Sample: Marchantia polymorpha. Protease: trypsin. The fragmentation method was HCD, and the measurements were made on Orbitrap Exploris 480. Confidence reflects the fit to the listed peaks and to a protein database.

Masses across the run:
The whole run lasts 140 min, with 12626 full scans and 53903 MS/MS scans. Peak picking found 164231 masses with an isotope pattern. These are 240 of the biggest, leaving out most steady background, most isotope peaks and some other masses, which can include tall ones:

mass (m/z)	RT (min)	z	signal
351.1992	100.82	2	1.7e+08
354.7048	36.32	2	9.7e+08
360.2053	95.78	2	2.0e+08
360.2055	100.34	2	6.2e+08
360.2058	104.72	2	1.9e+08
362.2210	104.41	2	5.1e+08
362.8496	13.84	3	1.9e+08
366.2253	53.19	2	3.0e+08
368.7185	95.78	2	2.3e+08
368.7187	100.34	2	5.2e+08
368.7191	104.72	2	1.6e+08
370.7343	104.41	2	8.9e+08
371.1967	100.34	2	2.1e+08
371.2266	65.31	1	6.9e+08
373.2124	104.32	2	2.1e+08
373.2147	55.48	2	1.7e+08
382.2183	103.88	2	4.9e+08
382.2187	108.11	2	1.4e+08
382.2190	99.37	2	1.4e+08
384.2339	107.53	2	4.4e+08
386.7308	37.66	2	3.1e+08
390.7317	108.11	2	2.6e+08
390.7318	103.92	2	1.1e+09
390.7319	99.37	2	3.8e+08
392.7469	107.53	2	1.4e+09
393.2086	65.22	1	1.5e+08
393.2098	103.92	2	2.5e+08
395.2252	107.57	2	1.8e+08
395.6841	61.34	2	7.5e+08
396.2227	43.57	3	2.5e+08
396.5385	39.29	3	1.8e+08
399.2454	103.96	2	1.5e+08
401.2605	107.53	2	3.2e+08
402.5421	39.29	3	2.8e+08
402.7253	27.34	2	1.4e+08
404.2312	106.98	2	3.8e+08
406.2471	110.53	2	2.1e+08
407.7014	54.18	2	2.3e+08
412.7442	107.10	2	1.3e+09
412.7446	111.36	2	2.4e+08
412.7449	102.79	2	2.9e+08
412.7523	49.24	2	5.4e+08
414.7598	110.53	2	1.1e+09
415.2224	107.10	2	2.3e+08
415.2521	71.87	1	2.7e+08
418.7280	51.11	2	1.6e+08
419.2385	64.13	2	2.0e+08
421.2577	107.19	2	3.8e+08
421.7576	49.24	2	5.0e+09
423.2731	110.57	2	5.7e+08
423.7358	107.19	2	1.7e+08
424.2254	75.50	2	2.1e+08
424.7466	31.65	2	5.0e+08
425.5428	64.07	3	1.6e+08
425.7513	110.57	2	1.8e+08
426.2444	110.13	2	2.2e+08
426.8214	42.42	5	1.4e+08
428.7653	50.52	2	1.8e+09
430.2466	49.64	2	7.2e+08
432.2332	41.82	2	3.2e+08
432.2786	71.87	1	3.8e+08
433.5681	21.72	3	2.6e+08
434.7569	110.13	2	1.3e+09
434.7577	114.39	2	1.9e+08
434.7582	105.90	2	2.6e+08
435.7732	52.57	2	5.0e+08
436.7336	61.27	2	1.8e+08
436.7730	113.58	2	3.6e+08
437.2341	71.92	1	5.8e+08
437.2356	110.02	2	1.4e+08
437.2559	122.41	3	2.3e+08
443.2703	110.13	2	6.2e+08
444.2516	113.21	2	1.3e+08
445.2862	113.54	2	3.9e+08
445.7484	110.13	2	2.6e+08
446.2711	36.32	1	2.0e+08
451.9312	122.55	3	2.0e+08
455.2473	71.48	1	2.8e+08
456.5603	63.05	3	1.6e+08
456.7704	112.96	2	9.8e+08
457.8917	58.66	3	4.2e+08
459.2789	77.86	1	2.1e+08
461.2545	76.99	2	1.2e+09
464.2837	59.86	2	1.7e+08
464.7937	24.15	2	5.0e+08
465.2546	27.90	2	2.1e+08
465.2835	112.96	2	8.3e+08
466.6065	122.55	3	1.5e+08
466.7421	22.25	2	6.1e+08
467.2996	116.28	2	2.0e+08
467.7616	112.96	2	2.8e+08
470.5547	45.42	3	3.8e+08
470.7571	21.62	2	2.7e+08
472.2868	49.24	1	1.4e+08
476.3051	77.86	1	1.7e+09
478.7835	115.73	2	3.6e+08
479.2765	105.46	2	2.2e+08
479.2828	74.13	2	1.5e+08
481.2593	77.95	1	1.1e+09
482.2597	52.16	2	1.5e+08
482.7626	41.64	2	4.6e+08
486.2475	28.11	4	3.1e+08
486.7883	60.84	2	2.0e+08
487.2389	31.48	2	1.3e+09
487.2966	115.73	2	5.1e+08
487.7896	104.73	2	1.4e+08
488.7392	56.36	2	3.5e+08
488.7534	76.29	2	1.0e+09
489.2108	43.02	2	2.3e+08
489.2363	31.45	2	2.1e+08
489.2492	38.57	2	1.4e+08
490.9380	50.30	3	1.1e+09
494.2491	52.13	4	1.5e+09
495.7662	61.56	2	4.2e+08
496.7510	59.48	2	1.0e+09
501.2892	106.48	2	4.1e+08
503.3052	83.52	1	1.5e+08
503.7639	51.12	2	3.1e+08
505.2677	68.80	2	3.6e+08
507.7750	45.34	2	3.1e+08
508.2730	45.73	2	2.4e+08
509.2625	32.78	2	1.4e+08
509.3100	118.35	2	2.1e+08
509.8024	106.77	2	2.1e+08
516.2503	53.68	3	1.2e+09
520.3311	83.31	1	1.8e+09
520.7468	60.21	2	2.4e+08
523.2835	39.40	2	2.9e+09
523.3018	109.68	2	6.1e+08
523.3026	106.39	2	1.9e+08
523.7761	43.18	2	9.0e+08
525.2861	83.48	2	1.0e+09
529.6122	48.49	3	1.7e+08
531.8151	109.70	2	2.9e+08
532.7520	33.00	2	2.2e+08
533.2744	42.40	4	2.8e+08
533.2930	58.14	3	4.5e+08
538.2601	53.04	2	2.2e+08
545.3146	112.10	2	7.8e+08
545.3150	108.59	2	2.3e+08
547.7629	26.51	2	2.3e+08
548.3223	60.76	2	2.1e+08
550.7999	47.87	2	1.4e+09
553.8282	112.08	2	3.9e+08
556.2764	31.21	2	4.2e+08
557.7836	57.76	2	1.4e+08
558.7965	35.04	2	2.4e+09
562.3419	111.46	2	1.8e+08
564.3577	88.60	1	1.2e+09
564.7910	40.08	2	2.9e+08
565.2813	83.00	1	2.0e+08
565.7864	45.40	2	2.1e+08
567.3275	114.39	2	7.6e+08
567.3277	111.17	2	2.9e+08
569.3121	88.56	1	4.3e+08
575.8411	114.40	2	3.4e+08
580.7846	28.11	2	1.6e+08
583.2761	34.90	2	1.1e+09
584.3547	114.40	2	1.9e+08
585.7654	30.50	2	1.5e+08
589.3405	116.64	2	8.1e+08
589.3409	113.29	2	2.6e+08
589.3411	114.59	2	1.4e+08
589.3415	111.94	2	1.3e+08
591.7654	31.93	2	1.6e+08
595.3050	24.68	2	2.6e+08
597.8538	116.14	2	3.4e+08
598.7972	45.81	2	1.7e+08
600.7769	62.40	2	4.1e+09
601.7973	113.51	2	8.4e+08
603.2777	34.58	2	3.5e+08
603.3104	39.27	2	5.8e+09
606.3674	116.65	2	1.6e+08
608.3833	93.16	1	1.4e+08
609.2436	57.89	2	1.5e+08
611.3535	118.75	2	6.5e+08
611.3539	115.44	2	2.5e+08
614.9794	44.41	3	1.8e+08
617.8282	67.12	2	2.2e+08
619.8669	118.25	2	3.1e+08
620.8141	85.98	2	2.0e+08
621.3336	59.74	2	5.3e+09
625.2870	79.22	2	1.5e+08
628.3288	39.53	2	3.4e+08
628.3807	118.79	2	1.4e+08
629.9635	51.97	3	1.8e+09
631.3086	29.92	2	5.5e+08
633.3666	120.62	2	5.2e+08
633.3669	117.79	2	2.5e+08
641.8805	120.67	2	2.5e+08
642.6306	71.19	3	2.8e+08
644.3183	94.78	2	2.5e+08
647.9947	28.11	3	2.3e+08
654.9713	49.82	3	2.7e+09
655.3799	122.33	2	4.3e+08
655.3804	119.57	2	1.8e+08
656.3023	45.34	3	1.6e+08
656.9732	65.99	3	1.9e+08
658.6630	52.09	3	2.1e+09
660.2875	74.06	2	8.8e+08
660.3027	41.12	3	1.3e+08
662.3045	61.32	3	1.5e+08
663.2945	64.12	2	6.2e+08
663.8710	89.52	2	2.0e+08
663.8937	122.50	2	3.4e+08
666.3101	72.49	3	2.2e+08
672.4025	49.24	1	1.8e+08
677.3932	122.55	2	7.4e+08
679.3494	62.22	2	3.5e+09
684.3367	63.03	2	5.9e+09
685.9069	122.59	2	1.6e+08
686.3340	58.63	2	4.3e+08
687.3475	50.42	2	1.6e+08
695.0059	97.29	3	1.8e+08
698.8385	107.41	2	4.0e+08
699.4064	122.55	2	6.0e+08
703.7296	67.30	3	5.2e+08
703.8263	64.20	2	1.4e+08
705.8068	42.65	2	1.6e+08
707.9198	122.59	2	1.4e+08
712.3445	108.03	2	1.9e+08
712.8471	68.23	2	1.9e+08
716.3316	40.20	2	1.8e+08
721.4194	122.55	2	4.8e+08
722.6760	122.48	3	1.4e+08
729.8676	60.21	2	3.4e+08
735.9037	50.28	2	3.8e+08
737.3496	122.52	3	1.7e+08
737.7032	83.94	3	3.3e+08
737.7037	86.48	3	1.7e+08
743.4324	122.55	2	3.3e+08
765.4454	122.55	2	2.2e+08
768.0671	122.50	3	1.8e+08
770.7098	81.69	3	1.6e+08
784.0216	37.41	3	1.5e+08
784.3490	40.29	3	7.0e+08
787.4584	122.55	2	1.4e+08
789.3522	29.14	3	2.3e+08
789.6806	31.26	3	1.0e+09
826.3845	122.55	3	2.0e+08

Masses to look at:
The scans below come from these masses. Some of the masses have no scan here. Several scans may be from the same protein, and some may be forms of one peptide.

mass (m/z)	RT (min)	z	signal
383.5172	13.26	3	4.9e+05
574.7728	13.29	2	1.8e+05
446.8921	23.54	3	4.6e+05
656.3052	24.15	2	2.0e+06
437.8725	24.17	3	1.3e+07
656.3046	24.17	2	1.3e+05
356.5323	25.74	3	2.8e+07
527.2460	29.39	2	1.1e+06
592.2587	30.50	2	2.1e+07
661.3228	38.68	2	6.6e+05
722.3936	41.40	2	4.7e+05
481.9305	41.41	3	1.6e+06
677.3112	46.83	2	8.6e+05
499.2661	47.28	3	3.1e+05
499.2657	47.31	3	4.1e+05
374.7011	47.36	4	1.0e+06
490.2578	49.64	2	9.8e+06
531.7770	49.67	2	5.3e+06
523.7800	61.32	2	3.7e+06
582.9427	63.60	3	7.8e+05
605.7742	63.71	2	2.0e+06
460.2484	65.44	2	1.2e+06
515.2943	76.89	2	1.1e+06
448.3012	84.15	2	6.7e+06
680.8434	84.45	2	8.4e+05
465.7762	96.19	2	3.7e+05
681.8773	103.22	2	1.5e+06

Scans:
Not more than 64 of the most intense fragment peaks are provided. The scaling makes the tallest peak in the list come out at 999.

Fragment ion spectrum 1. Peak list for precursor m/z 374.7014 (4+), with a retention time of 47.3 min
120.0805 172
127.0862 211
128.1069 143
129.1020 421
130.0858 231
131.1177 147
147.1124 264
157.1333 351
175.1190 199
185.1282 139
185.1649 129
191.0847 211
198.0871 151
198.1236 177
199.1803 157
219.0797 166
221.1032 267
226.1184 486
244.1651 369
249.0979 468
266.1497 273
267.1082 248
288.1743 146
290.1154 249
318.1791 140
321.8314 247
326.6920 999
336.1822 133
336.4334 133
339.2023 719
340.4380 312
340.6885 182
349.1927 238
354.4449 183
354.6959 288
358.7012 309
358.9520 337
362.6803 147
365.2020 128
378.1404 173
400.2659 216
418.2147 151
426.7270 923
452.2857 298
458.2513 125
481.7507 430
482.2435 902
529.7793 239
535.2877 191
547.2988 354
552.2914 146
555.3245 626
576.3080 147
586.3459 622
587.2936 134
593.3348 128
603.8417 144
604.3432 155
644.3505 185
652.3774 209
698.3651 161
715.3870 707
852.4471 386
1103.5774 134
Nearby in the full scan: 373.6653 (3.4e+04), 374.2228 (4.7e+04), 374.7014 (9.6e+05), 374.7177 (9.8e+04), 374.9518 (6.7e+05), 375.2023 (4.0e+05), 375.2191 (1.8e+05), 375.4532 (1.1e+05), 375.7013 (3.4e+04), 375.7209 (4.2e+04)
Peaks accounted for:
147.1124	y1 +K
244.1651	y2 +P
400.2659	y3 +R
586.3459	y4 +W
715.3870	y5 +E
852.4471	y6 +H
426.7270	y6++
547.2988	y8++ +LQ
365.2020	y8+++
603.8417	y9++ +L
219.0797	b2 +M[Oxidation]A
290.1154	b3 +A
644.3505	b6 +LLQ
418.2147	b10+++
129.1020	y1-H2O
130.0858	y1-NH3
698.3651	y5-NH3
349.1927	y5-H2O++
481.7507	y7-H2O++
482.2435	y7-NH3++
226.1184	b3-CH4SO
339.2023	b4-CH4SO
452.2857	b5-CH4SO
191.0847	a2
358.7012	prec-CH4SO++++
358.9520	prec-CH4SO++++ isotope
604.3432	y9++ isotope
Peptide: M[Oxidation]AALLQHEWRPK
Est. probability: 0.99
From: Uncharacterized protein (AXG93_461s1220, A0A176VF96)

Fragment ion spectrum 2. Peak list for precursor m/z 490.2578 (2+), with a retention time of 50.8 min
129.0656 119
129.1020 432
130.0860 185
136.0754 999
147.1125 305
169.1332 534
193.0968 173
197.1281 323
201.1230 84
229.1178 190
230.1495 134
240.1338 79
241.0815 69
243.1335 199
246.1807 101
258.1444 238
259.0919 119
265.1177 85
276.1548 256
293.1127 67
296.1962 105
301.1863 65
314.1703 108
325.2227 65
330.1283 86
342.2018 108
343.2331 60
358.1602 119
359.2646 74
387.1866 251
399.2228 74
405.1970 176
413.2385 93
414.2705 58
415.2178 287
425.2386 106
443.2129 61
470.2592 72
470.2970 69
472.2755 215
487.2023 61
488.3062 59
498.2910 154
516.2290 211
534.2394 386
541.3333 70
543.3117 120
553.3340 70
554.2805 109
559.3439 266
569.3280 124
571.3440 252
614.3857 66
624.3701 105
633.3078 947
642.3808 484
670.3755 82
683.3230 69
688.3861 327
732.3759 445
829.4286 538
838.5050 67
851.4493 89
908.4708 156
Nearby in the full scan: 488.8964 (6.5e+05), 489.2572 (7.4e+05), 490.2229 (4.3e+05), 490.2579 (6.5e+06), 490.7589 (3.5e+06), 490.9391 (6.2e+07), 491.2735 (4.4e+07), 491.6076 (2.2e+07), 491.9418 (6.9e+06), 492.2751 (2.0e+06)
Peaks accounted for:
147.1125	y1 +K
246.1807	y2 +V
359.2646	y3 +L
488.3062	y4 +E
559.3439	y5 +A
688.3861	y6 +E
851.4493	y7 +Y
908.4708	y8 +G
129.0656	b2 +AG
129.1020	y1-H2O
130.0860	y1-NH3
470.2970	y4-H2O
541.3333	y5-H2O
670.3755	y6-H2O
314.1703	internal-AEL
330.1283	internal-EAE
342.2018	internal-ELV
413.2385	internal-AELV
443.2129	internal-EAEL
136.0754	imm. Y
Peptide: AGYEAELVK
Est. probability: 0.99
From: a variant or close relative of Fructose-bisphosphate aldolase (AXG93_4542s1060, A0A176W271)

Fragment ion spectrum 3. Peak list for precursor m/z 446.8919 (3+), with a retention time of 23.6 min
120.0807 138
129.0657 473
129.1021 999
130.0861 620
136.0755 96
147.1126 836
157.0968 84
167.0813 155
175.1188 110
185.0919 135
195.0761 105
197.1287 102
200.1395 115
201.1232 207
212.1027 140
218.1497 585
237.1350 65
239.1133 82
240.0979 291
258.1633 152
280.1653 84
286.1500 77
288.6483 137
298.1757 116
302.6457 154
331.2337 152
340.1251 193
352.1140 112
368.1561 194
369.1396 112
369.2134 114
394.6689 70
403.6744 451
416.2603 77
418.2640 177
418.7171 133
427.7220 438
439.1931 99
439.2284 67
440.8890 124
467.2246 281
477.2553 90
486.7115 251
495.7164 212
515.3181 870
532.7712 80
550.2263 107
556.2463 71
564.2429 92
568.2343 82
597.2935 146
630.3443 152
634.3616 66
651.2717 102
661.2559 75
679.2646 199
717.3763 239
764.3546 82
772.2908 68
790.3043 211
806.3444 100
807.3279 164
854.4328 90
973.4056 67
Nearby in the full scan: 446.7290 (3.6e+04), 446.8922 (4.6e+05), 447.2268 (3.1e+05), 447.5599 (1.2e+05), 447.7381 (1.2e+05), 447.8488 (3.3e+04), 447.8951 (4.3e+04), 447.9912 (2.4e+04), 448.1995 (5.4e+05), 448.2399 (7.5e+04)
Peaks accounted for:
147.1126	y1 +K
218.1497	y2 +A
331.2337	y3 +L
418.2640	y4 +S
515.3181	y5 +P
258.1633	y5++
630.3443	y6 +D
717.3763	y7 +S
854.4328	y8 +H
427.7220	y8++
477.2553	y9++ +V
129.1021	y1-H2O
130.0861	y1-NH3
200.1395	y2-H2O
201.1232	y2-NH3
418.7171	y8-H2O++
532.7712	y10-H2O++
597.2935	y11-NH3++
239.1133	b2-H2O
240.0979	b2-NH3
368.1561	b3-H2O
369.1396	b3-NH3
467.2246	b4-H2O
302.6457	b5-H2O++
806.3444	b7-H2O
807.3279	b7-NH3
403.6744	b7-H2O++
495.7164	b9-H2O++
440.8890	prec-H2O+++
157.0968	internal-PS-CO
167.0813	internal-PS-H2O
185.0919	internal-PS
237.1350	internal-VH
280.1653	internal-PSL-H2O
298.1757	internal-PSL
340.1251	internal-HSD
369.2134	internal-PSLA
439.1931	internal-VHSD
Peptide: QQEVHSDPSLAK
Est. probability: 0.99
From: Uncharacterized protein (AXG93_2841s1040, A0A176WSI4)

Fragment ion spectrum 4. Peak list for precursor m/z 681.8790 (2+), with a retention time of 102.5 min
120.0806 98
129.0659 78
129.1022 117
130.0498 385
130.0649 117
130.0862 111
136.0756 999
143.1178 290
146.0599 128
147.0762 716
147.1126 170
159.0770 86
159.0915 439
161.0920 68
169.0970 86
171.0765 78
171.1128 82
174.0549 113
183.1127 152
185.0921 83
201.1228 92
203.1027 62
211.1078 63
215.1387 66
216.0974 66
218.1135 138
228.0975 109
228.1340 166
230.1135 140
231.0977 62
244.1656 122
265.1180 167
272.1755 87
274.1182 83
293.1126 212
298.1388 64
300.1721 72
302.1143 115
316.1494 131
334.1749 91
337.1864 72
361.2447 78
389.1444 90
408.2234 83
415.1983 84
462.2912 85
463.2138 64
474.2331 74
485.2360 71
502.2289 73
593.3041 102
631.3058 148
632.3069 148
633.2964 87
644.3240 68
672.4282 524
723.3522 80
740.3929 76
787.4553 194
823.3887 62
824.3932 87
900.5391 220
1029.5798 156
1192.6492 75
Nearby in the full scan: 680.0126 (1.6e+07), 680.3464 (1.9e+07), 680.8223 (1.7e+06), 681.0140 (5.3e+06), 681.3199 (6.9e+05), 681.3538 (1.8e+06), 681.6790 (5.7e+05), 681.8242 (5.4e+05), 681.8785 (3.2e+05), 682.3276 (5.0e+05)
Peaks accounted for:
147.1126	y1 +K
361.2447	y3 +TL
462.2912	y4 +T
672.4282	y6 +PL
787.4553	y7 +D
900.5391	y8 +L
1029.5798	y9 +E
1192.6492	y10 +Y
171.1128	b2 +GL
334.1749	b3 +Y
463.2138	b4 +E
129.1022	y1-H2O
130.0862	y1-NH3
143.1178	a2
136.0756	imm. Y
Peptide: GLYELDPLTTLK
Est. probability: 0.99
From: Uncharacterized protein (AXG93_461s1220, A0A176VF96)

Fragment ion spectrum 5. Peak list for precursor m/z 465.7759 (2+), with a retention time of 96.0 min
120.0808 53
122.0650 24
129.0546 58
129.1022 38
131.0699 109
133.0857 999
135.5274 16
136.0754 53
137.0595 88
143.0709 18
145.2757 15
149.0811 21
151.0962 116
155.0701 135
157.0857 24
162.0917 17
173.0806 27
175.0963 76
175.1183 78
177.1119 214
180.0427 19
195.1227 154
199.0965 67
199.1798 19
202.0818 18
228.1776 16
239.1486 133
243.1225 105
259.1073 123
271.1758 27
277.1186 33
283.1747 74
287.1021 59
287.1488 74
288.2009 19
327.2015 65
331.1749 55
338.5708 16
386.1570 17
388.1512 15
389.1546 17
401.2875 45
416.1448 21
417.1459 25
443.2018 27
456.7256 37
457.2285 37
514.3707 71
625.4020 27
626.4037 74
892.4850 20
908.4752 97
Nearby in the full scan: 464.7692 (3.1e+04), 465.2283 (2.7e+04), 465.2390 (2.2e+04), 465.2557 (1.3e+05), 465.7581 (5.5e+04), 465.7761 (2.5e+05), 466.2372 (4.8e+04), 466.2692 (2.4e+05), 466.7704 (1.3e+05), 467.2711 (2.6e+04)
Peaks accounted for: none made
Peptide: unidentified

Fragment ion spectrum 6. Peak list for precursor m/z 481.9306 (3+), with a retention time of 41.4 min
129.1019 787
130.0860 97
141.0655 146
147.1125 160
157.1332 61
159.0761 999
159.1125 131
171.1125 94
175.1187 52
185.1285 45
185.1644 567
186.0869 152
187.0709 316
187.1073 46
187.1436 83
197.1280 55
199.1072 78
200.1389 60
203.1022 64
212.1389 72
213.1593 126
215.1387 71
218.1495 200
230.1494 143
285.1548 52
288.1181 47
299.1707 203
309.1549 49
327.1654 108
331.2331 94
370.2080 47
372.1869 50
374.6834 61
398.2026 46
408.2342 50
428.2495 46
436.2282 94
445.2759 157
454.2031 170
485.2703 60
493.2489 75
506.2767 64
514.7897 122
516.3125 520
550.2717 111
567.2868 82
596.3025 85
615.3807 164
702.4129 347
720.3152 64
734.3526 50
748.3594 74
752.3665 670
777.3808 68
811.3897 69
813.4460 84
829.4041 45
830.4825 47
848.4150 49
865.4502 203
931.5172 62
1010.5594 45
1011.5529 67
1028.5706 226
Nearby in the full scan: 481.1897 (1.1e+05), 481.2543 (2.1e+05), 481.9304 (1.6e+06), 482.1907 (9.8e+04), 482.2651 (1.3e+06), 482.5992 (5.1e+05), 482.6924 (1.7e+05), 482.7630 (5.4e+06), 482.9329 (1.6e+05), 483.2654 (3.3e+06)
Peaks accounted for:
147.1125	y1 +K
218.1495	y2 +A
331.2331	y3 +L
445.2759	y4 +N
516.3125	y5 +A
615.3807	y6 +V
702.4129	y7 +S
931.5172	y9 +TQ
1028.5706	y10 +P
514.7897	y10++
187.0709	b2 +DA
288.1181	b3 +T
829.4041	b8
129.1019	y1-H2O
130.0860	y1-NH3
200.1389	y2-H2O
428.2495	y4-NH3
813.4460	y8-NH3
1010.5594	y10-H2O
1011.5529	y10-NH3
506.2767	y10-NH3++
398.2026	b4-H2O
596.3025	b6-H2O
811.3897	b8-H2O
159.0761	a2
157.1332	internal-LA-CO
159.1125	internal-SV-CO
171.1125	internal-VA
185.1285	internal-LA
186.0869	internal-AN
187.1073	internal-SV
199.1072	internal-PT
212.1389	internal-TK-H2O
230.1494	internal-TK
285.1548	internal-VAN
299.1707	internal-ANL
309.1549	internal-PTQ-H2O
327.1654	internal-PTQ
370.2080	internal-ANLA
372.1869	internal-SVAN
Peptide: DATKPTQSVANLAK
Est. probability: 0.99
From: VOC domain-containing protein (AXG93_2953s1010, A0A176WMS5)

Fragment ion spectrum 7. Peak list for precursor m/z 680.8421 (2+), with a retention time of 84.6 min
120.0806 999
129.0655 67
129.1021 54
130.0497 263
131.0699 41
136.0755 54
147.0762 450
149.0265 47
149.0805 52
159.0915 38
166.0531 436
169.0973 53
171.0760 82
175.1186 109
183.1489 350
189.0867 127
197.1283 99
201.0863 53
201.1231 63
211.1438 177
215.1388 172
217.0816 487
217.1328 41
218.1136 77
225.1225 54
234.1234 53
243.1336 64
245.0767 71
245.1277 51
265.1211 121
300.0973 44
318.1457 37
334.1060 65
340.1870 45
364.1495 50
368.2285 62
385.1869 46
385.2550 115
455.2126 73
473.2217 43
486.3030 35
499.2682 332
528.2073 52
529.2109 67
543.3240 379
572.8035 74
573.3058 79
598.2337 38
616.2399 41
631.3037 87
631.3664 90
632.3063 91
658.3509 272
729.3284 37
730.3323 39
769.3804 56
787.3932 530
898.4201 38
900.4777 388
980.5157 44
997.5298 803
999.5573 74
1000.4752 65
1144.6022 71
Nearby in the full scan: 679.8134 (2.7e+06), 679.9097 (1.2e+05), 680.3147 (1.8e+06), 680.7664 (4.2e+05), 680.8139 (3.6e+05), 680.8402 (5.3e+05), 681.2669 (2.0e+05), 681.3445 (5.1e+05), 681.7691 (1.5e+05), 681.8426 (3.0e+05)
Peaks accounted for:
175.1186	y1 +R
385.2550	y3 +PL
486.3030	y4 +T
543.3240	y5 +G
658.3509	y6 +D
787.3932	y7 +E
900.4777	y8 +L
997.5298	y9 +P
499.2682	y9++
1144.6022	y10 +F
572.8035	y10++
217.0816	b2 +TD
364.1495	b3 +F
368.2285	y3-NH3
769.3804	y7-H2O
189.0867	a2
183.1489	internal-PL-CO
211.1438	internal-PL
215.1388	internal-LE-CO
217.1328	internal-FP-CO
225.1225	internal-LE-H2O
243.1336	internal-LE
245.0767	internal-ED
245.1277	internal-FP
340.1870	internal-PLE
455.2126	internal-PLED
120.0806	imm. F
573.3058	y10++ isotope
Peptide: TDFPLEDGTPLR
Est. probability: 0.99
From: Uncharacterized protein (AXG93_2550s1300, A0A176VN93)

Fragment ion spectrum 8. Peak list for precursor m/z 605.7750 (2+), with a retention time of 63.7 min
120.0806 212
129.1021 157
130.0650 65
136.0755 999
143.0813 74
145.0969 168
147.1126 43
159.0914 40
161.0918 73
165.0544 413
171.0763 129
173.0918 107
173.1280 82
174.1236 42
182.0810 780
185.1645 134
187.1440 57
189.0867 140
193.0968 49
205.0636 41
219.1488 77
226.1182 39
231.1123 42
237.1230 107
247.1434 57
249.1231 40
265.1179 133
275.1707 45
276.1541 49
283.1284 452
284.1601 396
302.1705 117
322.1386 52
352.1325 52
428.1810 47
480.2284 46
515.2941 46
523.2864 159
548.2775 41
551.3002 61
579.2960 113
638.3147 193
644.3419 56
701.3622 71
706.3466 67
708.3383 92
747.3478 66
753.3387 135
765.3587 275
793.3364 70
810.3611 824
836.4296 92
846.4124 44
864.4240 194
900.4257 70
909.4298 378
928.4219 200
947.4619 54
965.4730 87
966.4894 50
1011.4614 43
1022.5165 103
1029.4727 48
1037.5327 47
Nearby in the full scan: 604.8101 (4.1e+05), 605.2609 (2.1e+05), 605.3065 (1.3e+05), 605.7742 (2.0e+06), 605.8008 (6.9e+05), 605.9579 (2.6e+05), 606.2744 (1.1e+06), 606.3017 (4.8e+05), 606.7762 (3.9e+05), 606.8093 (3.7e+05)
Peaks accounted for:
182.0810	y1 +Y
283.1284	y2 +T
480.2284	b4
579.2960	b5 +V
708.3383	b6 +E
765.3587	b7 +G
928.4219	b8 +Y
1029.4727	b9 +T
265.1179	y2-H2O
428.1810	y3-H2O
515.2941	b5-CH4SO
644.3419	b6-CH4SO
701.3622	b7-CH4SO
747.3478	b7-H2O
864.4240	b8-CH4SO
965.4730	b9-CH4SO
1011.4614	b9-H2O
551.3002	a5
900.4257	a8
322.1386	internal-GYT
352.1325	internal-GM[Oxidation]F
120.0806	imm. F
136.0755	imm. Y
Peptide: KGM[Oxidation]FVEGYTY
Est. probability: 0.99
From: Fructose-bisphosphate aldolase (AXG93_4542s1060, A0A176W271)

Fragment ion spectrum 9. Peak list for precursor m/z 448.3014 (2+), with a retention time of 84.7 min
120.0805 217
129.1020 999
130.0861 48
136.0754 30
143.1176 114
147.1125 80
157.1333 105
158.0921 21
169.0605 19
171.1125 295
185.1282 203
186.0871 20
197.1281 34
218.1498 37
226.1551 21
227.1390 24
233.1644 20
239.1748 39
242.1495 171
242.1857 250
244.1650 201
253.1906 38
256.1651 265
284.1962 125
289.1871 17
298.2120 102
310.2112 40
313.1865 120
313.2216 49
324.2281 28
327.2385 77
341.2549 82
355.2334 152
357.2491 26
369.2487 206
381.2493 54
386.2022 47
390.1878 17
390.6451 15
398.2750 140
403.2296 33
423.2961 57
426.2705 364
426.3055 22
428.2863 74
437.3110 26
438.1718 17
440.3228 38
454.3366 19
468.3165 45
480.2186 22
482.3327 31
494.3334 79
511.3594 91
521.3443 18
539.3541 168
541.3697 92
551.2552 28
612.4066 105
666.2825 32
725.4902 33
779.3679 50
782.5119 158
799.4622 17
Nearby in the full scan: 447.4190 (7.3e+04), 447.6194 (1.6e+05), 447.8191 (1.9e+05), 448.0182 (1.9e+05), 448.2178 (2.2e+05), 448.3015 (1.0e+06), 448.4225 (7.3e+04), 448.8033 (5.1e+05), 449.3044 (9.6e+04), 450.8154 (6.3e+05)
Peaks accounted for:
244.1650	y2 +KP
357.2491	y3 +L
428.2863	y4 +A
541.3697	y5 +L
612.4066	y6 +A
725.4902	y7 +L
782.5119	y8 +G
171.1125	b2 +IG
284.1962	b3 +L
355.2334	b4 +A
468.3165	b5 +L
539.3541	b6 +A
226.1551	y2-H2O
227.1390	y2-NH3
521.3443	b6-H2O
143.1176	a2
327.2385	a4
440.3228	a5
511.3594	a6
242.1495	internal-GLA
256.1651	internal-ALA
298.2120	internal-LAL
313.2216	internal-ALK
369.2487	internal-LALA
426.3055	internal-LALK
Peptide: IGLALALKP
Est. probability: 0.99
From: Uncharacterized protein (AXG93_461s1220, A0A176VF96)

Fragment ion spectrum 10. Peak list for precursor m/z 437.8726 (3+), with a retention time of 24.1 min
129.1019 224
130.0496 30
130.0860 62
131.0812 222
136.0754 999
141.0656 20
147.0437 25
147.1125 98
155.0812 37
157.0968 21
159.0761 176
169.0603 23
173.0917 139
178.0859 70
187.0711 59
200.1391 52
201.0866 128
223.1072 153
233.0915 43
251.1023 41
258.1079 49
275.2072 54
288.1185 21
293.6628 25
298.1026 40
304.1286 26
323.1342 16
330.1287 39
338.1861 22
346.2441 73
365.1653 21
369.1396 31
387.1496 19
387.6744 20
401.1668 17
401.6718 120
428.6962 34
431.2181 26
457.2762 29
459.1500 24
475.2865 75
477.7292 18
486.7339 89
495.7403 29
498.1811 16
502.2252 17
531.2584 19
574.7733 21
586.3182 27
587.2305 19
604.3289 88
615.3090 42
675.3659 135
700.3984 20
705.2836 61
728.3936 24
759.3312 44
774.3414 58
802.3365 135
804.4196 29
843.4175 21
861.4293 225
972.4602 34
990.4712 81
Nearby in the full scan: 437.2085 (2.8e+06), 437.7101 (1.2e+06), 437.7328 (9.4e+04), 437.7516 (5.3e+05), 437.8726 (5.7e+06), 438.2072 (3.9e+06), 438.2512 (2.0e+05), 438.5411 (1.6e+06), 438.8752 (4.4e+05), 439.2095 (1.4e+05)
Peaks accounted for:
147.1125	y1 +K
275.2072	y2 +K
346.2441	y3 +A
475.2865	y4 +E
604.3289	y5 +E
675.3659	y6 +A
338.1861	y6++
861.4293	y8 +GE
431.2181	y8++
990.4712	y9 +E
495.7403	y9++
531.2584	y10++ +A
574.7733	y11++ +S
251.1023	b2 +YS
129.1019	y1-H2O
130.0860	y1-NH3
457.2762	y4-H2O
586.3182	y5-H2O
293.6628	y5-H2O++
843.4175	y8-H2O
972.4602	y9-H2O
486.7339	y9-H2O++
233.0915	b2-H2O
304.1286	b3-H2O
223.1072	a2
131.0812	internal-SA-CO
141.0656	internal-SA-H2O
159.0761	internal-SA
169.0603	internal-EG-H2O
173.0917	internal-AE-CO
187.0711	internal-EG
200.1391	internal-AK
201.0866	internal-AE
258.1079	internal-AEG
288.1185	internal-SAE
330.1287	internal-EAE
387.1496	internal-AEGE
401.1668	internal-AEEA
136.0754	imm. Y
Peptide: YSAEGEAEEAKK
Est. probability: 0.99
From: Fructose-bisphosphate aldolase (AXG93_4542s1060, A0A176W271)

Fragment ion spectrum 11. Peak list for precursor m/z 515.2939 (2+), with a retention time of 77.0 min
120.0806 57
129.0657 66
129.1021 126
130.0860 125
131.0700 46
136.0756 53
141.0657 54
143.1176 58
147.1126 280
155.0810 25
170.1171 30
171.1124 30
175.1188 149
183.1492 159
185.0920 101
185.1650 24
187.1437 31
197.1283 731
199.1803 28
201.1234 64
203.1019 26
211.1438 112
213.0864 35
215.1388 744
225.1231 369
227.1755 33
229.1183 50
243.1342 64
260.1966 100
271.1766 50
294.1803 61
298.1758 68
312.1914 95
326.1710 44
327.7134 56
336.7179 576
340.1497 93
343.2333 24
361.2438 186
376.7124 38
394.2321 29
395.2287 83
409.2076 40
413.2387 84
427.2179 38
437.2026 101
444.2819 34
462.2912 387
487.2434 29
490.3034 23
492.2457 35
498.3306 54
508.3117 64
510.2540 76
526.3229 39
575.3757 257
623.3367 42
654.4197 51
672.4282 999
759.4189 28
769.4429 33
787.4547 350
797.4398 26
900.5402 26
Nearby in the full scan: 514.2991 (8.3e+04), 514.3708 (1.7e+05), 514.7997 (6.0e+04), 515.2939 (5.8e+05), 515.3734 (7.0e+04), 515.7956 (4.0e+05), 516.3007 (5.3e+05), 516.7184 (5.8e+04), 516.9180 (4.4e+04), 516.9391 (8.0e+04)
Relative to scan 4, the neutral mass is about 333.17 Da lighter. Recurring here: scan 4's y1, y3, y4, y6, y7 and y8.
Peaks accounted for:
147.1126	y1 +K
260.1966	y2 +L
361.2438	y3 +T
462.2912	y4 +T
575.3757	y5 +L
672.4282	y6 +P
336.7179	y6++
787.4547	y7 +D
394.2321	y7++
900.5402	y8 +L
243.1342	b2 +EL
129.1021	y1-H2O
130.0860	y1-NH3
343.2333	y3-H2O
444.2819	y4-H2O
654.4197	y6-H2O
327.7134	y6-H2O++
769.4429	y7-H2O
225.1231	b2-H2O
340.1497	b3-H2O
437.2026	b4-H2O
215.1388	a2
183.1492	internal-PL-CO
185.0920	internal-DP-CO
201.1234	internal-LD-CO
203.1019	internal-TT
211.1438	internal-PL
213.0864	internal-DP
229.1183	internal-LD
294.1803	internal-PLT-H2O
312.1914	internal-PLT
326.1710	internal-LDP
413.2387	internal-PLTT
427.2179	internal-DPLT
526.3229	internal-PLTTL
Peptide: ELDPLTTLK
Est. probability: 0.99
From: Uncharacterized protein (AXG93_461s1220, A0A176VF96)

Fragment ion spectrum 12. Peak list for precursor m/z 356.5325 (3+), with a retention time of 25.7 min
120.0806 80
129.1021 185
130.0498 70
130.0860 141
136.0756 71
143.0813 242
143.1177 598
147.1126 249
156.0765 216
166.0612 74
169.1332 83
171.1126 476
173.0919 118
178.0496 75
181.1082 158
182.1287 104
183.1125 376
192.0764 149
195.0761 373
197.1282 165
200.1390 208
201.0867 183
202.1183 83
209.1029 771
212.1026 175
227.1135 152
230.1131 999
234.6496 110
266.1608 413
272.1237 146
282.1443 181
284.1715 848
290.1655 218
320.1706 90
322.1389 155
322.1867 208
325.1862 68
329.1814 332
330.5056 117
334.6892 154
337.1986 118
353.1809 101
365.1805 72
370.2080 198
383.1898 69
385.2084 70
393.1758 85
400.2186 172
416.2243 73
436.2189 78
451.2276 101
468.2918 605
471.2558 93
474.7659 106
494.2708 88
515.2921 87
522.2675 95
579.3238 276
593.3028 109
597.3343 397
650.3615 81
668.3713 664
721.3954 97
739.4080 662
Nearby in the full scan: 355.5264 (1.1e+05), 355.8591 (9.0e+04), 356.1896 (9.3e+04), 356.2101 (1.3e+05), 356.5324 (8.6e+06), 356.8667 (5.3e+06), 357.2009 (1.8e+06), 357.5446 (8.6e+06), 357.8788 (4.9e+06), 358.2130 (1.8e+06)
Peaks accounted for:
147.1126	y1 +K
284.1715	y2 +H
468.2918	y4 +IA
234.6496	y4++
597.3343	y5 +E
668.3713	y6 +A
334.6892	y6++
739.4080	y7 +A
370.2080	y7++
230.1131	b2 +TQ
329.1814	b3 +V
400.2186	b4 +A
471.2558	b5 +A
129.1021	y1-H2O
130.0860	y1-NH3
266.1608	y2-H2O
337.1986	y3-H2O
579.3238	y5-H2O
290.1655	y5-H2O++
650.3615	y6-H2O
721.3954	y7-H2O
474.7659	y9-H2O++
212.1026	b2-H2O
383.1898	b4-NH3
202.1183	a2
143.0813	internal-AA
143.1177	internal-VA-CO
171.1126	internal-VA
173.0919	internal-AE-CO
181.1082	internal-AH-CO
201.0867	internal-AE
209.1029	internal-AH
272.1237	internal-AAE
322.1867	internal-IAH
385.2084	internal-AAEI
451.2276	internal-EIAH
Peptide: TQVAAEIAHK
Est. probability: 0.99
From: Uncharacterized protein (AXG93_461s1220, A0A176VF96)

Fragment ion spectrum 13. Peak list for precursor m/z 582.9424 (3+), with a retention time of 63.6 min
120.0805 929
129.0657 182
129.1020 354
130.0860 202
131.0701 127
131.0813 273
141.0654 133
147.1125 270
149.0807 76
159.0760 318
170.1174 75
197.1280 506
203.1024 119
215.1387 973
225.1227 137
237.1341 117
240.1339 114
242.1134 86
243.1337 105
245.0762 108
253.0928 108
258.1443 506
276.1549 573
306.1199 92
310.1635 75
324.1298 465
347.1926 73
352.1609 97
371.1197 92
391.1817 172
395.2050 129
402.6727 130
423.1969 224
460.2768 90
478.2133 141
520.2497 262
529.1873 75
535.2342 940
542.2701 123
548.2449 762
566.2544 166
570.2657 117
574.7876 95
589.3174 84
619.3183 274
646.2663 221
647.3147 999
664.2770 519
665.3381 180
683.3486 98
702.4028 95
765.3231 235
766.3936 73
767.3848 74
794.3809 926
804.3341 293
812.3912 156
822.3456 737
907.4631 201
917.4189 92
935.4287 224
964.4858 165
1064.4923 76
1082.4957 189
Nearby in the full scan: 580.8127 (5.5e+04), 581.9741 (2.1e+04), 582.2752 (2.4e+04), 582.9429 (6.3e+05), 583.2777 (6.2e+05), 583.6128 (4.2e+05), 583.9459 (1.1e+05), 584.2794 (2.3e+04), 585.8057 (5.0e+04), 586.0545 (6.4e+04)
Peaks accounted for:
147.1125	y1 +K
276.1549	y2 +E
391.1817	y3 +D
478.2133	y4 +S
535.2342	y5 +G
664.2770	y6 +E
765.3231	y7 +T
822.3456	y8 +G
935.4287	y9 +L
1082.4957	y10 +F
243.1337	b2 +EI
566.2544	b5 +ADH
812.3912	b7 +VF
542.2701	b10++ +LGT
129.1020	y1-H2O
130.0860	y1-NH3
258.1443	y2-H2O
646.2663	y6-H2O
324.1298	y6-NH3++
804.3341	y8-H2O
402.6727	y8-H2O++
917.4189	y9-H2O
1064.4923	y10-H2O
225.1227	b2-H2O
548.2449	b5-H2O
647.3147	b6-H2O
794.3809	b7-H2O
907.4631	b8-H2O
964.4858	b9-H2O
215.1387	a2
131.0813	internal-GT-CO
141.0654	internal-GT-H2O
159.0760	internal-GT
237.1341	internal-HV
245.0762	internal-DE
253.0928	internal-DH
352.1609	internal-DHV
423.1969	internal-ADHV
120.0805	imm. F
Peptide: EIADHVFLGTEGSDEK
Est. probability: 0.99
From: Uncharacterized protein (AXG93_2550s1300, A0A176VN93)

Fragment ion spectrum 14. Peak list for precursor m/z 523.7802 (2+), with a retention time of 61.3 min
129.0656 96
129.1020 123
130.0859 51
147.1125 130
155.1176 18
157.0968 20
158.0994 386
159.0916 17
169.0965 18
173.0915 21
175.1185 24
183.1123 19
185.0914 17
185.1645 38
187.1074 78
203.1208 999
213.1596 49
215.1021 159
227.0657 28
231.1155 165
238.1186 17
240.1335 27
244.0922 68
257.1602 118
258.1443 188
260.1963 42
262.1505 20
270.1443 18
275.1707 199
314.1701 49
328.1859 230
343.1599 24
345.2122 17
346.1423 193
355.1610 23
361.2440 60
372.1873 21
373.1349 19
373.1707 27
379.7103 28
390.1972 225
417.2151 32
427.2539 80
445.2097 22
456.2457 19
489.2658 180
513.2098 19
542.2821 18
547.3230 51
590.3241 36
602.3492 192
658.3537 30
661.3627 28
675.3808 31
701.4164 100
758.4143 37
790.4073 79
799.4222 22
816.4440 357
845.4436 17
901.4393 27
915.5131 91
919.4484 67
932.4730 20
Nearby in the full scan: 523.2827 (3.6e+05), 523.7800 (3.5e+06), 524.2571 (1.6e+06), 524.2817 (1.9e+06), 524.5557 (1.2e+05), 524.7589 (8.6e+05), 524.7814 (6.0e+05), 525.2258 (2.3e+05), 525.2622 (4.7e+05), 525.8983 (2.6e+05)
Peaks accounted for:
147.1125	y1 +K
275.1707	y2 +Q
390.1972	y3 +D
489.2658	y4 +V
602.3492	y5 +L
701.4164	y6 +V
816.4440	y7 +D
915.5131	y8 +V
231.1155	b2 +MV
346.1423	b3 +D
445.2097	b4 +V
129.1020	y1-H2O
130.0859	y1-NH3
257.1602	y2-H2O
258.1443	y2-NH3
372.1873	y3-H2O
373.1707	y3-NH3
799.4222	y7-NH3
203.1208	a2
417.2151	a4
185.1645	internal-VL-CO
187.1074	internal-VD-CO
213.1596	internal-VL
215.1021	internal-VD
244.0922	internal-DQ
314.1701	internal-VDV
328.1859	internal-DVL
343.1599	internal-VDQ
427.2539	internal-VDVL
456.2457	internal-LVDQ
Peptide: MVDVLVDQK
Est. probability: 0.99
From: Fructose-bisphosphate aldolase (AXG93_4542s1060, A0A176W271)

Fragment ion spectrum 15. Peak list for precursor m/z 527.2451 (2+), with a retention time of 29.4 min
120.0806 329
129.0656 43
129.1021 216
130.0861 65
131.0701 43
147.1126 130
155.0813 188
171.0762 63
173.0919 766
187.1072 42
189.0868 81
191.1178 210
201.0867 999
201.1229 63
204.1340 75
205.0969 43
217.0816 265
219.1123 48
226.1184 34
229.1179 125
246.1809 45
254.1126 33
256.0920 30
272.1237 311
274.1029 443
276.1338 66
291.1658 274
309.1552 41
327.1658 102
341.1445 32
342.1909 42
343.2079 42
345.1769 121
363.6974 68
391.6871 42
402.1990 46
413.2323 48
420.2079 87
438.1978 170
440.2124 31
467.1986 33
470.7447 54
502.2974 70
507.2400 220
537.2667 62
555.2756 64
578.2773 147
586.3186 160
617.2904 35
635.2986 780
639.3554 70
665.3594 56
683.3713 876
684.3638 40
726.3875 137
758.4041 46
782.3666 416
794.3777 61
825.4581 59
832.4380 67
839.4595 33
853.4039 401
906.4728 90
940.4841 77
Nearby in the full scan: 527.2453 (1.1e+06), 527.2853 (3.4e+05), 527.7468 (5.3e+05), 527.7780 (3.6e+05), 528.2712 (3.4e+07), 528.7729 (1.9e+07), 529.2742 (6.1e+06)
Peaks accounted for:
147.1126	y1 +K
204.1340	y2 +G
291.1658	y3 +S
420.2079	y4 +E
507.2400	y5 +S
578.2773	y6 +A
635.2986	y7 +G
782.3666	y8 +F
391.6871	y8++
853.4039	y9 +A
201.0867	b2 +AE
272.1237	b3 +A
129.1021	y1-H2O
130.0861	y1-NH3
187.1072	y2-NH3
402.1990	y4-H2O
617.2904	y7-H2O
254.1126	b3-H2O
173.0919	a2
129.0656	internal-GA
189.0868	internal-SE-CO
191.1178	internal-AF-CO
205.0969	internal-FG
217.0816	internal-SE
219.1123	internal-AF
256.0920	internal-ESG-H2O
274.1029	internal-ESG
276.1338	internal-AFG
120.0806	imm. F
Peptide: AEAFGASESGK
Est. probability: 0.99
From: Uncharacterized protein (AXG93_2841s1040, A0A176WSI4)

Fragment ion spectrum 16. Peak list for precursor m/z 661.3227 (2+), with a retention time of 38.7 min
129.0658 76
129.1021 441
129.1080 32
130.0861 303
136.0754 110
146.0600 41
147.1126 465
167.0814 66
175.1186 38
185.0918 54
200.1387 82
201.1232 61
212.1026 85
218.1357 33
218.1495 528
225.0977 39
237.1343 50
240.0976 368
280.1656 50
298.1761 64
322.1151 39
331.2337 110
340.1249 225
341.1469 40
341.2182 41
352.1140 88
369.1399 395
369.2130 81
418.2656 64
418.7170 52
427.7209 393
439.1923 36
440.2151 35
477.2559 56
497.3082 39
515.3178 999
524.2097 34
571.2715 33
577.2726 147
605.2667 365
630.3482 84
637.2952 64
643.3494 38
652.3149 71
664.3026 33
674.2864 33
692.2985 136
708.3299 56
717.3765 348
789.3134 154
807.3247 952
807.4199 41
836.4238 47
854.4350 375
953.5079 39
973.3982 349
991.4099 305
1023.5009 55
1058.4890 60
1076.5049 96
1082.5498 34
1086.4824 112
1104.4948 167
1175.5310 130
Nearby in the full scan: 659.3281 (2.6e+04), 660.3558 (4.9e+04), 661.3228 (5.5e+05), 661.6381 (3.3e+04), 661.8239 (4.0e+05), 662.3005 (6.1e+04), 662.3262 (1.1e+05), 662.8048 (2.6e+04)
Against scan 3, this peptide measures about 17.02 Da lighter. Shared peaks include scan 3's y3, y4, y5, y6, y7, y8, y8++ and y9++.
Peaks accounted for:
147.1126	y1 +K
218.1495	y2 +A
331.2337	y3 +L
418.2656	y4 +S
515.3178	y5 +P
630.3482	y6 +D
717.3765	y7 +S
854.4350	y8 +H
427.7209	y8++
953.5079	y9 +V
477.2559	y9++
1082.5498	y10 +E
240.0976	b2 +[Gln->pyro-Glu]-QQ
369.1399	b3 +E
605.2667	b5 +VH
692.2985	b6 +S
807.3247	b7 +D
991.4099	b9 +PS
1104.4948	b10 +L
1175.5310	b11 +A
129.1021	y1-H2O
130.0861	y1-NH3
200.1387	y2-H2O
201.1232	y2-NH3
497.3082	y5-H2O
836.4238	y8-H2O
418.7170	y8-H2O++
352.1140	b3-NH3
674.2864	b6-H2O
789.3134	b7-H2O
973.3982	b9-H2O
1086.4824	b10-H2O
212.1026	a2
341.1469	a3
577.2726	a5
664.3026	a6
1076.5049	a10
652.3149	prec-H2O++
167.0814	internal-PS-H2O
185.0918	internal-PS
225.0977	internal-HS
237.1343	internal-VH
280.1656	internal-PSL-H2O
298.1761	internal-PSL
322.1151	internal-HSD-H2O
340.1249	internal-HSD
369.2130	internal-PSLA
439.1923	internal-VHSD
Peptide: [Gln->pyro-Glu]-QQEVHSDPSLAK
Est. probability: 0.99
From: Uncharacterized protein (AXG93_2841s1040, A0A176WSI4)

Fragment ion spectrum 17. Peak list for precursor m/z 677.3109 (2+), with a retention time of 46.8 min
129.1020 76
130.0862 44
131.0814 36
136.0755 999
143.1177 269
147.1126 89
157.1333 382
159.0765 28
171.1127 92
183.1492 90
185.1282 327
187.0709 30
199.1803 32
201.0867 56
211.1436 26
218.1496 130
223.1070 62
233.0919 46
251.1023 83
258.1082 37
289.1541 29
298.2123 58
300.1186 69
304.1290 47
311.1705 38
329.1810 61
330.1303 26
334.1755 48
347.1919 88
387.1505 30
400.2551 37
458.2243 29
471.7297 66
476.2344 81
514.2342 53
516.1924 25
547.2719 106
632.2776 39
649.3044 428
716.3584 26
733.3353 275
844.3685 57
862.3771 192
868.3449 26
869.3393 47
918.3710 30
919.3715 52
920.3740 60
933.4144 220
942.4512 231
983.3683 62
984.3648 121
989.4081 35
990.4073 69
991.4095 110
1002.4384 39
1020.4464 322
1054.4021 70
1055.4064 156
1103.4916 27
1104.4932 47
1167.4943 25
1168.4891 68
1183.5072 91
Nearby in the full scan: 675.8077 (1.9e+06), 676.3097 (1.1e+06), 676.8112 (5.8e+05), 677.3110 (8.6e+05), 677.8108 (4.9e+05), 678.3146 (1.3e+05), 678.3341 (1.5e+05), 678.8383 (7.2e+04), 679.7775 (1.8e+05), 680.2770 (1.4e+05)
Peaks accounted for:
147.1126	y1 +K
218.1496	y2 +A
347.1919	y3 +E
476.2344	y4 +E
547.2719	y5 +A
733.3353	y7 +GE
862.3771	y8 +E
933.4144	y9 +A
1020.4464	y10 +S
1183.5072	y11 +Y
171.1127	b2 +GL
334.1755	b3 +Y
129.1020	y1-H2O
130.0862	y1-NH3
329.1810	y3-H2O
458.2243	y4-H2O
844.3685	y8-H2O
1002.4384	y10-H2O
143.1177	a2
131.0814	internal-SA-CO
159.0765	internal-SA
187.0709	internal-EG
201.0867	internal-AE
223.1070	internal-YS-CO
233.0919	internal-YS-H2O
251.1023	internal-YS
258.1082	internal-AEG
330.1303	internal-EAE
387.1505	internal-AEGE
136.0755	imm. Y
Peptide: GLYSAEGEAEEAK
Est. probability: 0.99
From: a variant or close relative of Fructose-bisphosphate aldolase (AXG93_4542s1060, A0A176W271)

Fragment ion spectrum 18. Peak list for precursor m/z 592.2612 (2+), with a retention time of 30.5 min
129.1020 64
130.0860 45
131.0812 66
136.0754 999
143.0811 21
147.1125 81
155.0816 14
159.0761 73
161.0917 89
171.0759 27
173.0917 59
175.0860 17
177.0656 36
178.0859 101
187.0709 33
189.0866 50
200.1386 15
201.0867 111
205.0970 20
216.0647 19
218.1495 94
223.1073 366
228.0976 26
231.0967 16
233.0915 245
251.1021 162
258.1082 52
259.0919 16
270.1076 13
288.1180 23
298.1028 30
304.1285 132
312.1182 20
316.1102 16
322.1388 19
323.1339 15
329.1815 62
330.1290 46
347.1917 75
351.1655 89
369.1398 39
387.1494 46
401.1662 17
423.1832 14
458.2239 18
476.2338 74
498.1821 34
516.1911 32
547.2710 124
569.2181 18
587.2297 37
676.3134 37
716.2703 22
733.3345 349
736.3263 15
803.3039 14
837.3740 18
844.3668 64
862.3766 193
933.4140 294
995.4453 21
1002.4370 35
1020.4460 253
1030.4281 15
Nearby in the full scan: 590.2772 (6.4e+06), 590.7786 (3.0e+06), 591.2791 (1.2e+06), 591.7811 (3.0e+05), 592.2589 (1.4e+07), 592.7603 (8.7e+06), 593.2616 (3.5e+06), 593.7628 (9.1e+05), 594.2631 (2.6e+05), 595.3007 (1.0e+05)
Relative to scan 10, this peptide measures about 128.09 Da lighter. Recurring here: that scan's b2 and y1. Moved by the same mass: that scan's y3 to 218.1495 (y2 here), y4 to 347.1917 (y3 here), y5 to 476.2338 (y4 here), y6 to 547.2710 (y5 here), y8 to 733.3345 (y7 here).
Peaks accounted for:
147.1125	y1 +K
218.1495	y2 +A
347.1917	y3 +E
476.2338	y4 +E
547.2710	y5 +A
676.3134	y6 +E
733.3345	y7 +G
862.3766	y8 +E
933.4140	y9 +A
1020.4460	y10 +S
251.1021	b2 +YS
322.1388	b3 +A
129.1020	y1-H2O
130.0860	y1-NH3
200.1386	y2-H2O
329.1815	y3-H2O
458.2239	y4-H2O
844.3668	y8-H2O
423.1832	y8-NH3++
1002.4370	y10-H2O
233.0915	b2-H2O
304.1285	b3-H2O
223.1073	a2
131.0812	internal-SA-CO
159.0761	internal-SA
173.0917	internal-AE-CO
187.0709	internal-EG
201.0867	internal-AE
231.0967	internal-EE-CO
258.1082	internal-AEG
259.0919	internal-EE
270.1076	internal-SAE-H2O
288.1180	internal-SAE
312.1182	internal-EAE-H2O
330.1290	internal-EAE
387.1494	internal-AEGE
401.1662	internal-AEEA
136.0754	imm. Y
Peptide: YSAEGEAEEAK
Est. probability: 0.90
From: Fructose-bisphosphate aldolase (AXG93_4542s1060, A0A176W271)

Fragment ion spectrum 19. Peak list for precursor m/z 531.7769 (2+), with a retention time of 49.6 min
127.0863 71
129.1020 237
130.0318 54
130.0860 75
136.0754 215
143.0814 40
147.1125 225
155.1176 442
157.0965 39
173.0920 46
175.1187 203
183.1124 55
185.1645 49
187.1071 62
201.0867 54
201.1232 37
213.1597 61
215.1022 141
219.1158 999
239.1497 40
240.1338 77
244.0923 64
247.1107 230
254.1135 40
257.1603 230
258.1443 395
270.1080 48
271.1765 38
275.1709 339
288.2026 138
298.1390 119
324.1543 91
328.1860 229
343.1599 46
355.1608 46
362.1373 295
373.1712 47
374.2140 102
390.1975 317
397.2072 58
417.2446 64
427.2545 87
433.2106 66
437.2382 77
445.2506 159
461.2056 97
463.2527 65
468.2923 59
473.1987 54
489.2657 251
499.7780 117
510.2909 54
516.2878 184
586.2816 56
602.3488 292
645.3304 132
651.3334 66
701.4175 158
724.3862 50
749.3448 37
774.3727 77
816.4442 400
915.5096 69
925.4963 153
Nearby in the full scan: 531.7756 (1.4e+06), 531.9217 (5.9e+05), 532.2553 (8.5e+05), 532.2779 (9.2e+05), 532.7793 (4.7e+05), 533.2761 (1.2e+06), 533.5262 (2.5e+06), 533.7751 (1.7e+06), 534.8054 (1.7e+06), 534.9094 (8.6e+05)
Relative to scan 14, this peptide measures about 15.99 Da heavier. Shared peaks include scan 14's y1, y2, y3, y4, y5, y6, y7 and y8. Shifted by that mass: that scan's b2 to 247.1107, b3 to 362.1373, b4 to 461.2056.
Peaks accounted for:
147.1125	y1 +K
275.1709	y2 +Q
390.1975	y3 +D
489.2657	y4 +V
602.3488	y5 +L
701.4175	y6 +V
816.4442	y7 +D
915.5096	y8 +V
247.1107	b2 +M[Oxidation]V
362.1373	b3 +D
461.2056	b4 +V
129.1020	y1-H2O
130.0860	y1-NH3
257.1603	y2-H2O
258.1443	y2-NH3
373.1712	y3-NH3
183.1124	b2-CH4SO
298.1390	b3-CH4SO
397.2072	b4-CH4SO
510.2909	b5-CH4SO
724.3862	b7-CH4SO
219.1158	a2
433.2106	a4
499.7780	prec-CH4SO++
185.1645	internal-VL-CO
187.1071	internal-VD-CO
213.1597	internal-VL
215.1022	internal-VD
244.0923	internal-DQ
328.1860	internal-DVL
343.1599	internal-VDQ
427.2545	internal-VDVL
Peptide: M[Oxidation]VDVLVDQK
Est. probability: 0.99
From: Fructose-bisphosphate aldolase (AXG93_4542s1060, A0A176W271)

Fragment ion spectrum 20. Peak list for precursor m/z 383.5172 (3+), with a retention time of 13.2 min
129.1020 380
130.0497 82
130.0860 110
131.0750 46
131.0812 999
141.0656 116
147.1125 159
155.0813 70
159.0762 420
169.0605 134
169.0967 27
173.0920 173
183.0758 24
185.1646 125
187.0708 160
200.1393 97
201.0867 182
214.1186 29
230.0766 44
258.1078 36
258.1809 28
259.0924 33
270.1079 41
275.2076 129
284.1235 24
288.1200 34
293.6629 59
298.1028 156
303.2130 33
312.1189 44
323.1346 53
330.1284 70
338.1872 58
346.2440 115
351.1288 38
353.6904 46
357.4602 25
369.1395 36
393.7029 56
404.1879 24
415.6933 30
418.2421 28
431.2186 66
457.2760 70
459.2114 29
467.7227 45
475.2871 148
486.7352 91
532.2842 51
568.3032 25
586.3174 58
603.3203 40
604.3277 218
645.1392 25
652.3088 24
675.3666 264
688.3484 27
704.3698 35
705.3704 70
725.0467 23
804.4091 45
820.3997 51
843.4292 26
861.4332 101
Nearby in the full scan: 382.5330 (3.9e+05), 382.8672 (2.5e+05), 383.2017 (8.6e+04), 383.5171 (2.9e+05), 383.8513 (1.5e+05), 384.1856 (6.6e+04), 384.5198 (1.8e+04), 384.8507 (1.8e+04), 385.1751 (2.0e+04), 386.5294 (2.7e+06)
Compared with scan 10, the neutral mass is about 163.07 Da lighter. Shared peaks include that scan's y2, y3, y4, y5, y6, y6++, y8 and y8++.
Peaks accounted for:
147.1125	y1 +K
275.2076	y2 +K
346.2440	y3 +A
475.2871	y4 +E
604.3277	y5 +E
675.3666	y6 +A
338.1872	y6++
804.4091	y7 +E
861.4332	y8 +G
431.2186	y8++
159.0762	b2 +SA
288.1200	b3 +E
129.1020	y1-H2O
130.0860	y1-NH3
258.1809	y2-NH3
457.2760	y4-H2O
586.3174	y5-H2O
293.6629	y5-H2O++
393.7029	y7-H2O++
486.7352	y9-H2O++
141.0656	b2-H2O
270.1079	b3-H2O
131.0812	a2
169.0605	internal-EG-H2O
173.0920	internal-AE-CO
183.0758	internal-AE-H2O
187.0708	internal-EG
200.1393	internal-AK
201.0867	internal-AE
258.1078	internal-AEG
259.0924	internal-EE
312.1189	internal-EAE-H2O
330.1284	internal-EAE
Peptide: SAEGEAEEAKK
Est. probability: 0.99
From: Fructose-bisphosphate aldolase (AXG93_4542s1060, A0A176W271)

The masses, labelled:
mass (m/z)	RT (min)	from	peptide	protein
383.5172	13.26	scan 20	SAEGEAEEAKK	Fructose-bisphosphate aldolase (A0A176W271)
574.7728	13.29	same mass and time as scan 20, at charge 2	SAEGEAEEAKK	Fructose-bisphosphate aldolase (A0A176W271)
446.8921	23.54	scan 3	QQEVHSDPSLAK	Uncharacterized protein (A0A176WSI4)
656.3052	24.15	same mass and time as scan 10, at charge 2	YSAEGEAEEAKK	Fructose-bisphosphate aldolase (A0A176W271)
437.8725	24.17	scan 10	YSAEGEAEEAKK	Fructose-bisphosphate aldolase (A0A176W271)
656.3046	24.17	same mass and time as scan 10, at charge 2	YSAEGEAEEAKK	Fructose-bisphosphate aldolase (A0A176W271)
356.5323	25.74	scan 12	TQVAAEIAHK	Uncharacterized protein (A0A176VF96)
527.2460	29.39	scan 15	AEAFGASESGK	Uncharacterized protein (A0A176WSI4)
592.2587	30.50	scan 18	YSAEGEAEEAK	Fructose-bisphosphate aldolase (A0A176W271)
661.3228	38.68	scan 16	[Gln->pyro-Glu]-QQEVHSDPSLAK	Uncharacterized protein (A0A176WSI4)
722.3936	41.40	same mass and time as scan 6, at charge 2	DATKPTQSVANLAK	VOC domain-containing protein (A0A176WMS5)
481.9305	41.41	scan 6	DATKPTQSVANLAK	VOC domain-containing protein (A0A176WMS5)
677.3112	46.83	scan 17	GLYSAEGEAEEAK	a variant or close relative of Fructose-bisphosphate aldolase (A0A176W271)
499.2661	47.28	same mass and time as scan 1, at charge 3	M[Oxidation]AALLQHEWRPK	Uncharacterized protein (A0A176VF96)
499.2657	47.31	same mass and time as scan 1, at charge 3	M[Oxidation]AALLQHEWRPK	Uncharacterized protein (A0A176VF96)
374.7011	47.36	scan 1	M[Oxidation]AALLQHEWRPK	Uncharacterized protein (A0A176VF96)
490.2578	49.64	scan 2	AGYEAELVK	a variant or close relative of Fructose-bisphosphate aldolase (A0A176W271)
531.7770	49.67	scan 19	M[Oxidation]VDVLVDQK	Fructose-bisphosphate aldolase (A0A176W271)
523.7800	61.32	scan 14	MVDVLVDQK	Fructose-bisphosphate aldolase (A0A176W271)
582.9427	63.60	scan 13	EIADHVFLGTEGSDEK	Uncharacterized protein (A0A176VN93)
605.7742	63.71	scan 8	KGM[Oxidation]FVEGYTY	Fructose-bisphosphate aldolase (A0A176W271)
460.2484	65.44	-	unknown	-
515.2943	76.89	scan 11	ELDPLTTLK	Uncharacterized protein (A0A176VF96)
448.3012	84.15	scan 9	IGLALALKP	Uncharacterized protein (A0A176VF96)
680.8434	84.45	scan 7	TDFPLEDGTPLR	Uncharacterized protein (A0A176VN93)
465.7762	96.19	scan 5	unknown	-
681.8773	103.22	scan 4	GLYELDPLTTLK	Uncharacterized protein (A0A176VF96)

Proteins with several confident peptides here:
- Scans 1, 4, 9, 11 and 12: 5 peptides of Uncharacterized protein (AXG93_461s1220, A0A176VF96). These scans cover residues 206-215, 227-238, 247-258 and 278-286 of its 286 residues.
- Scans 2, 8, 10, 14, 17, 18, 19 and 20: 7 peptides of Fructose-bisphosphate aldolase (AXG93_4542s1060, A0A176W271) or of its close relatives.
- Scans 3, 15 and 16: 2 peptides of Uncharacterized protein (AXG93_2841s1040, A0A176WSI4). These scans cover residues 535-546 and 798-808 of its 1530 residues.
- Scans 7 and 13: 2 peptides of Uncharacterized protein (AXG93_2550s1300, A0A176VN93). These scans cover residues 32-47 and 68-79 of its 408 residues.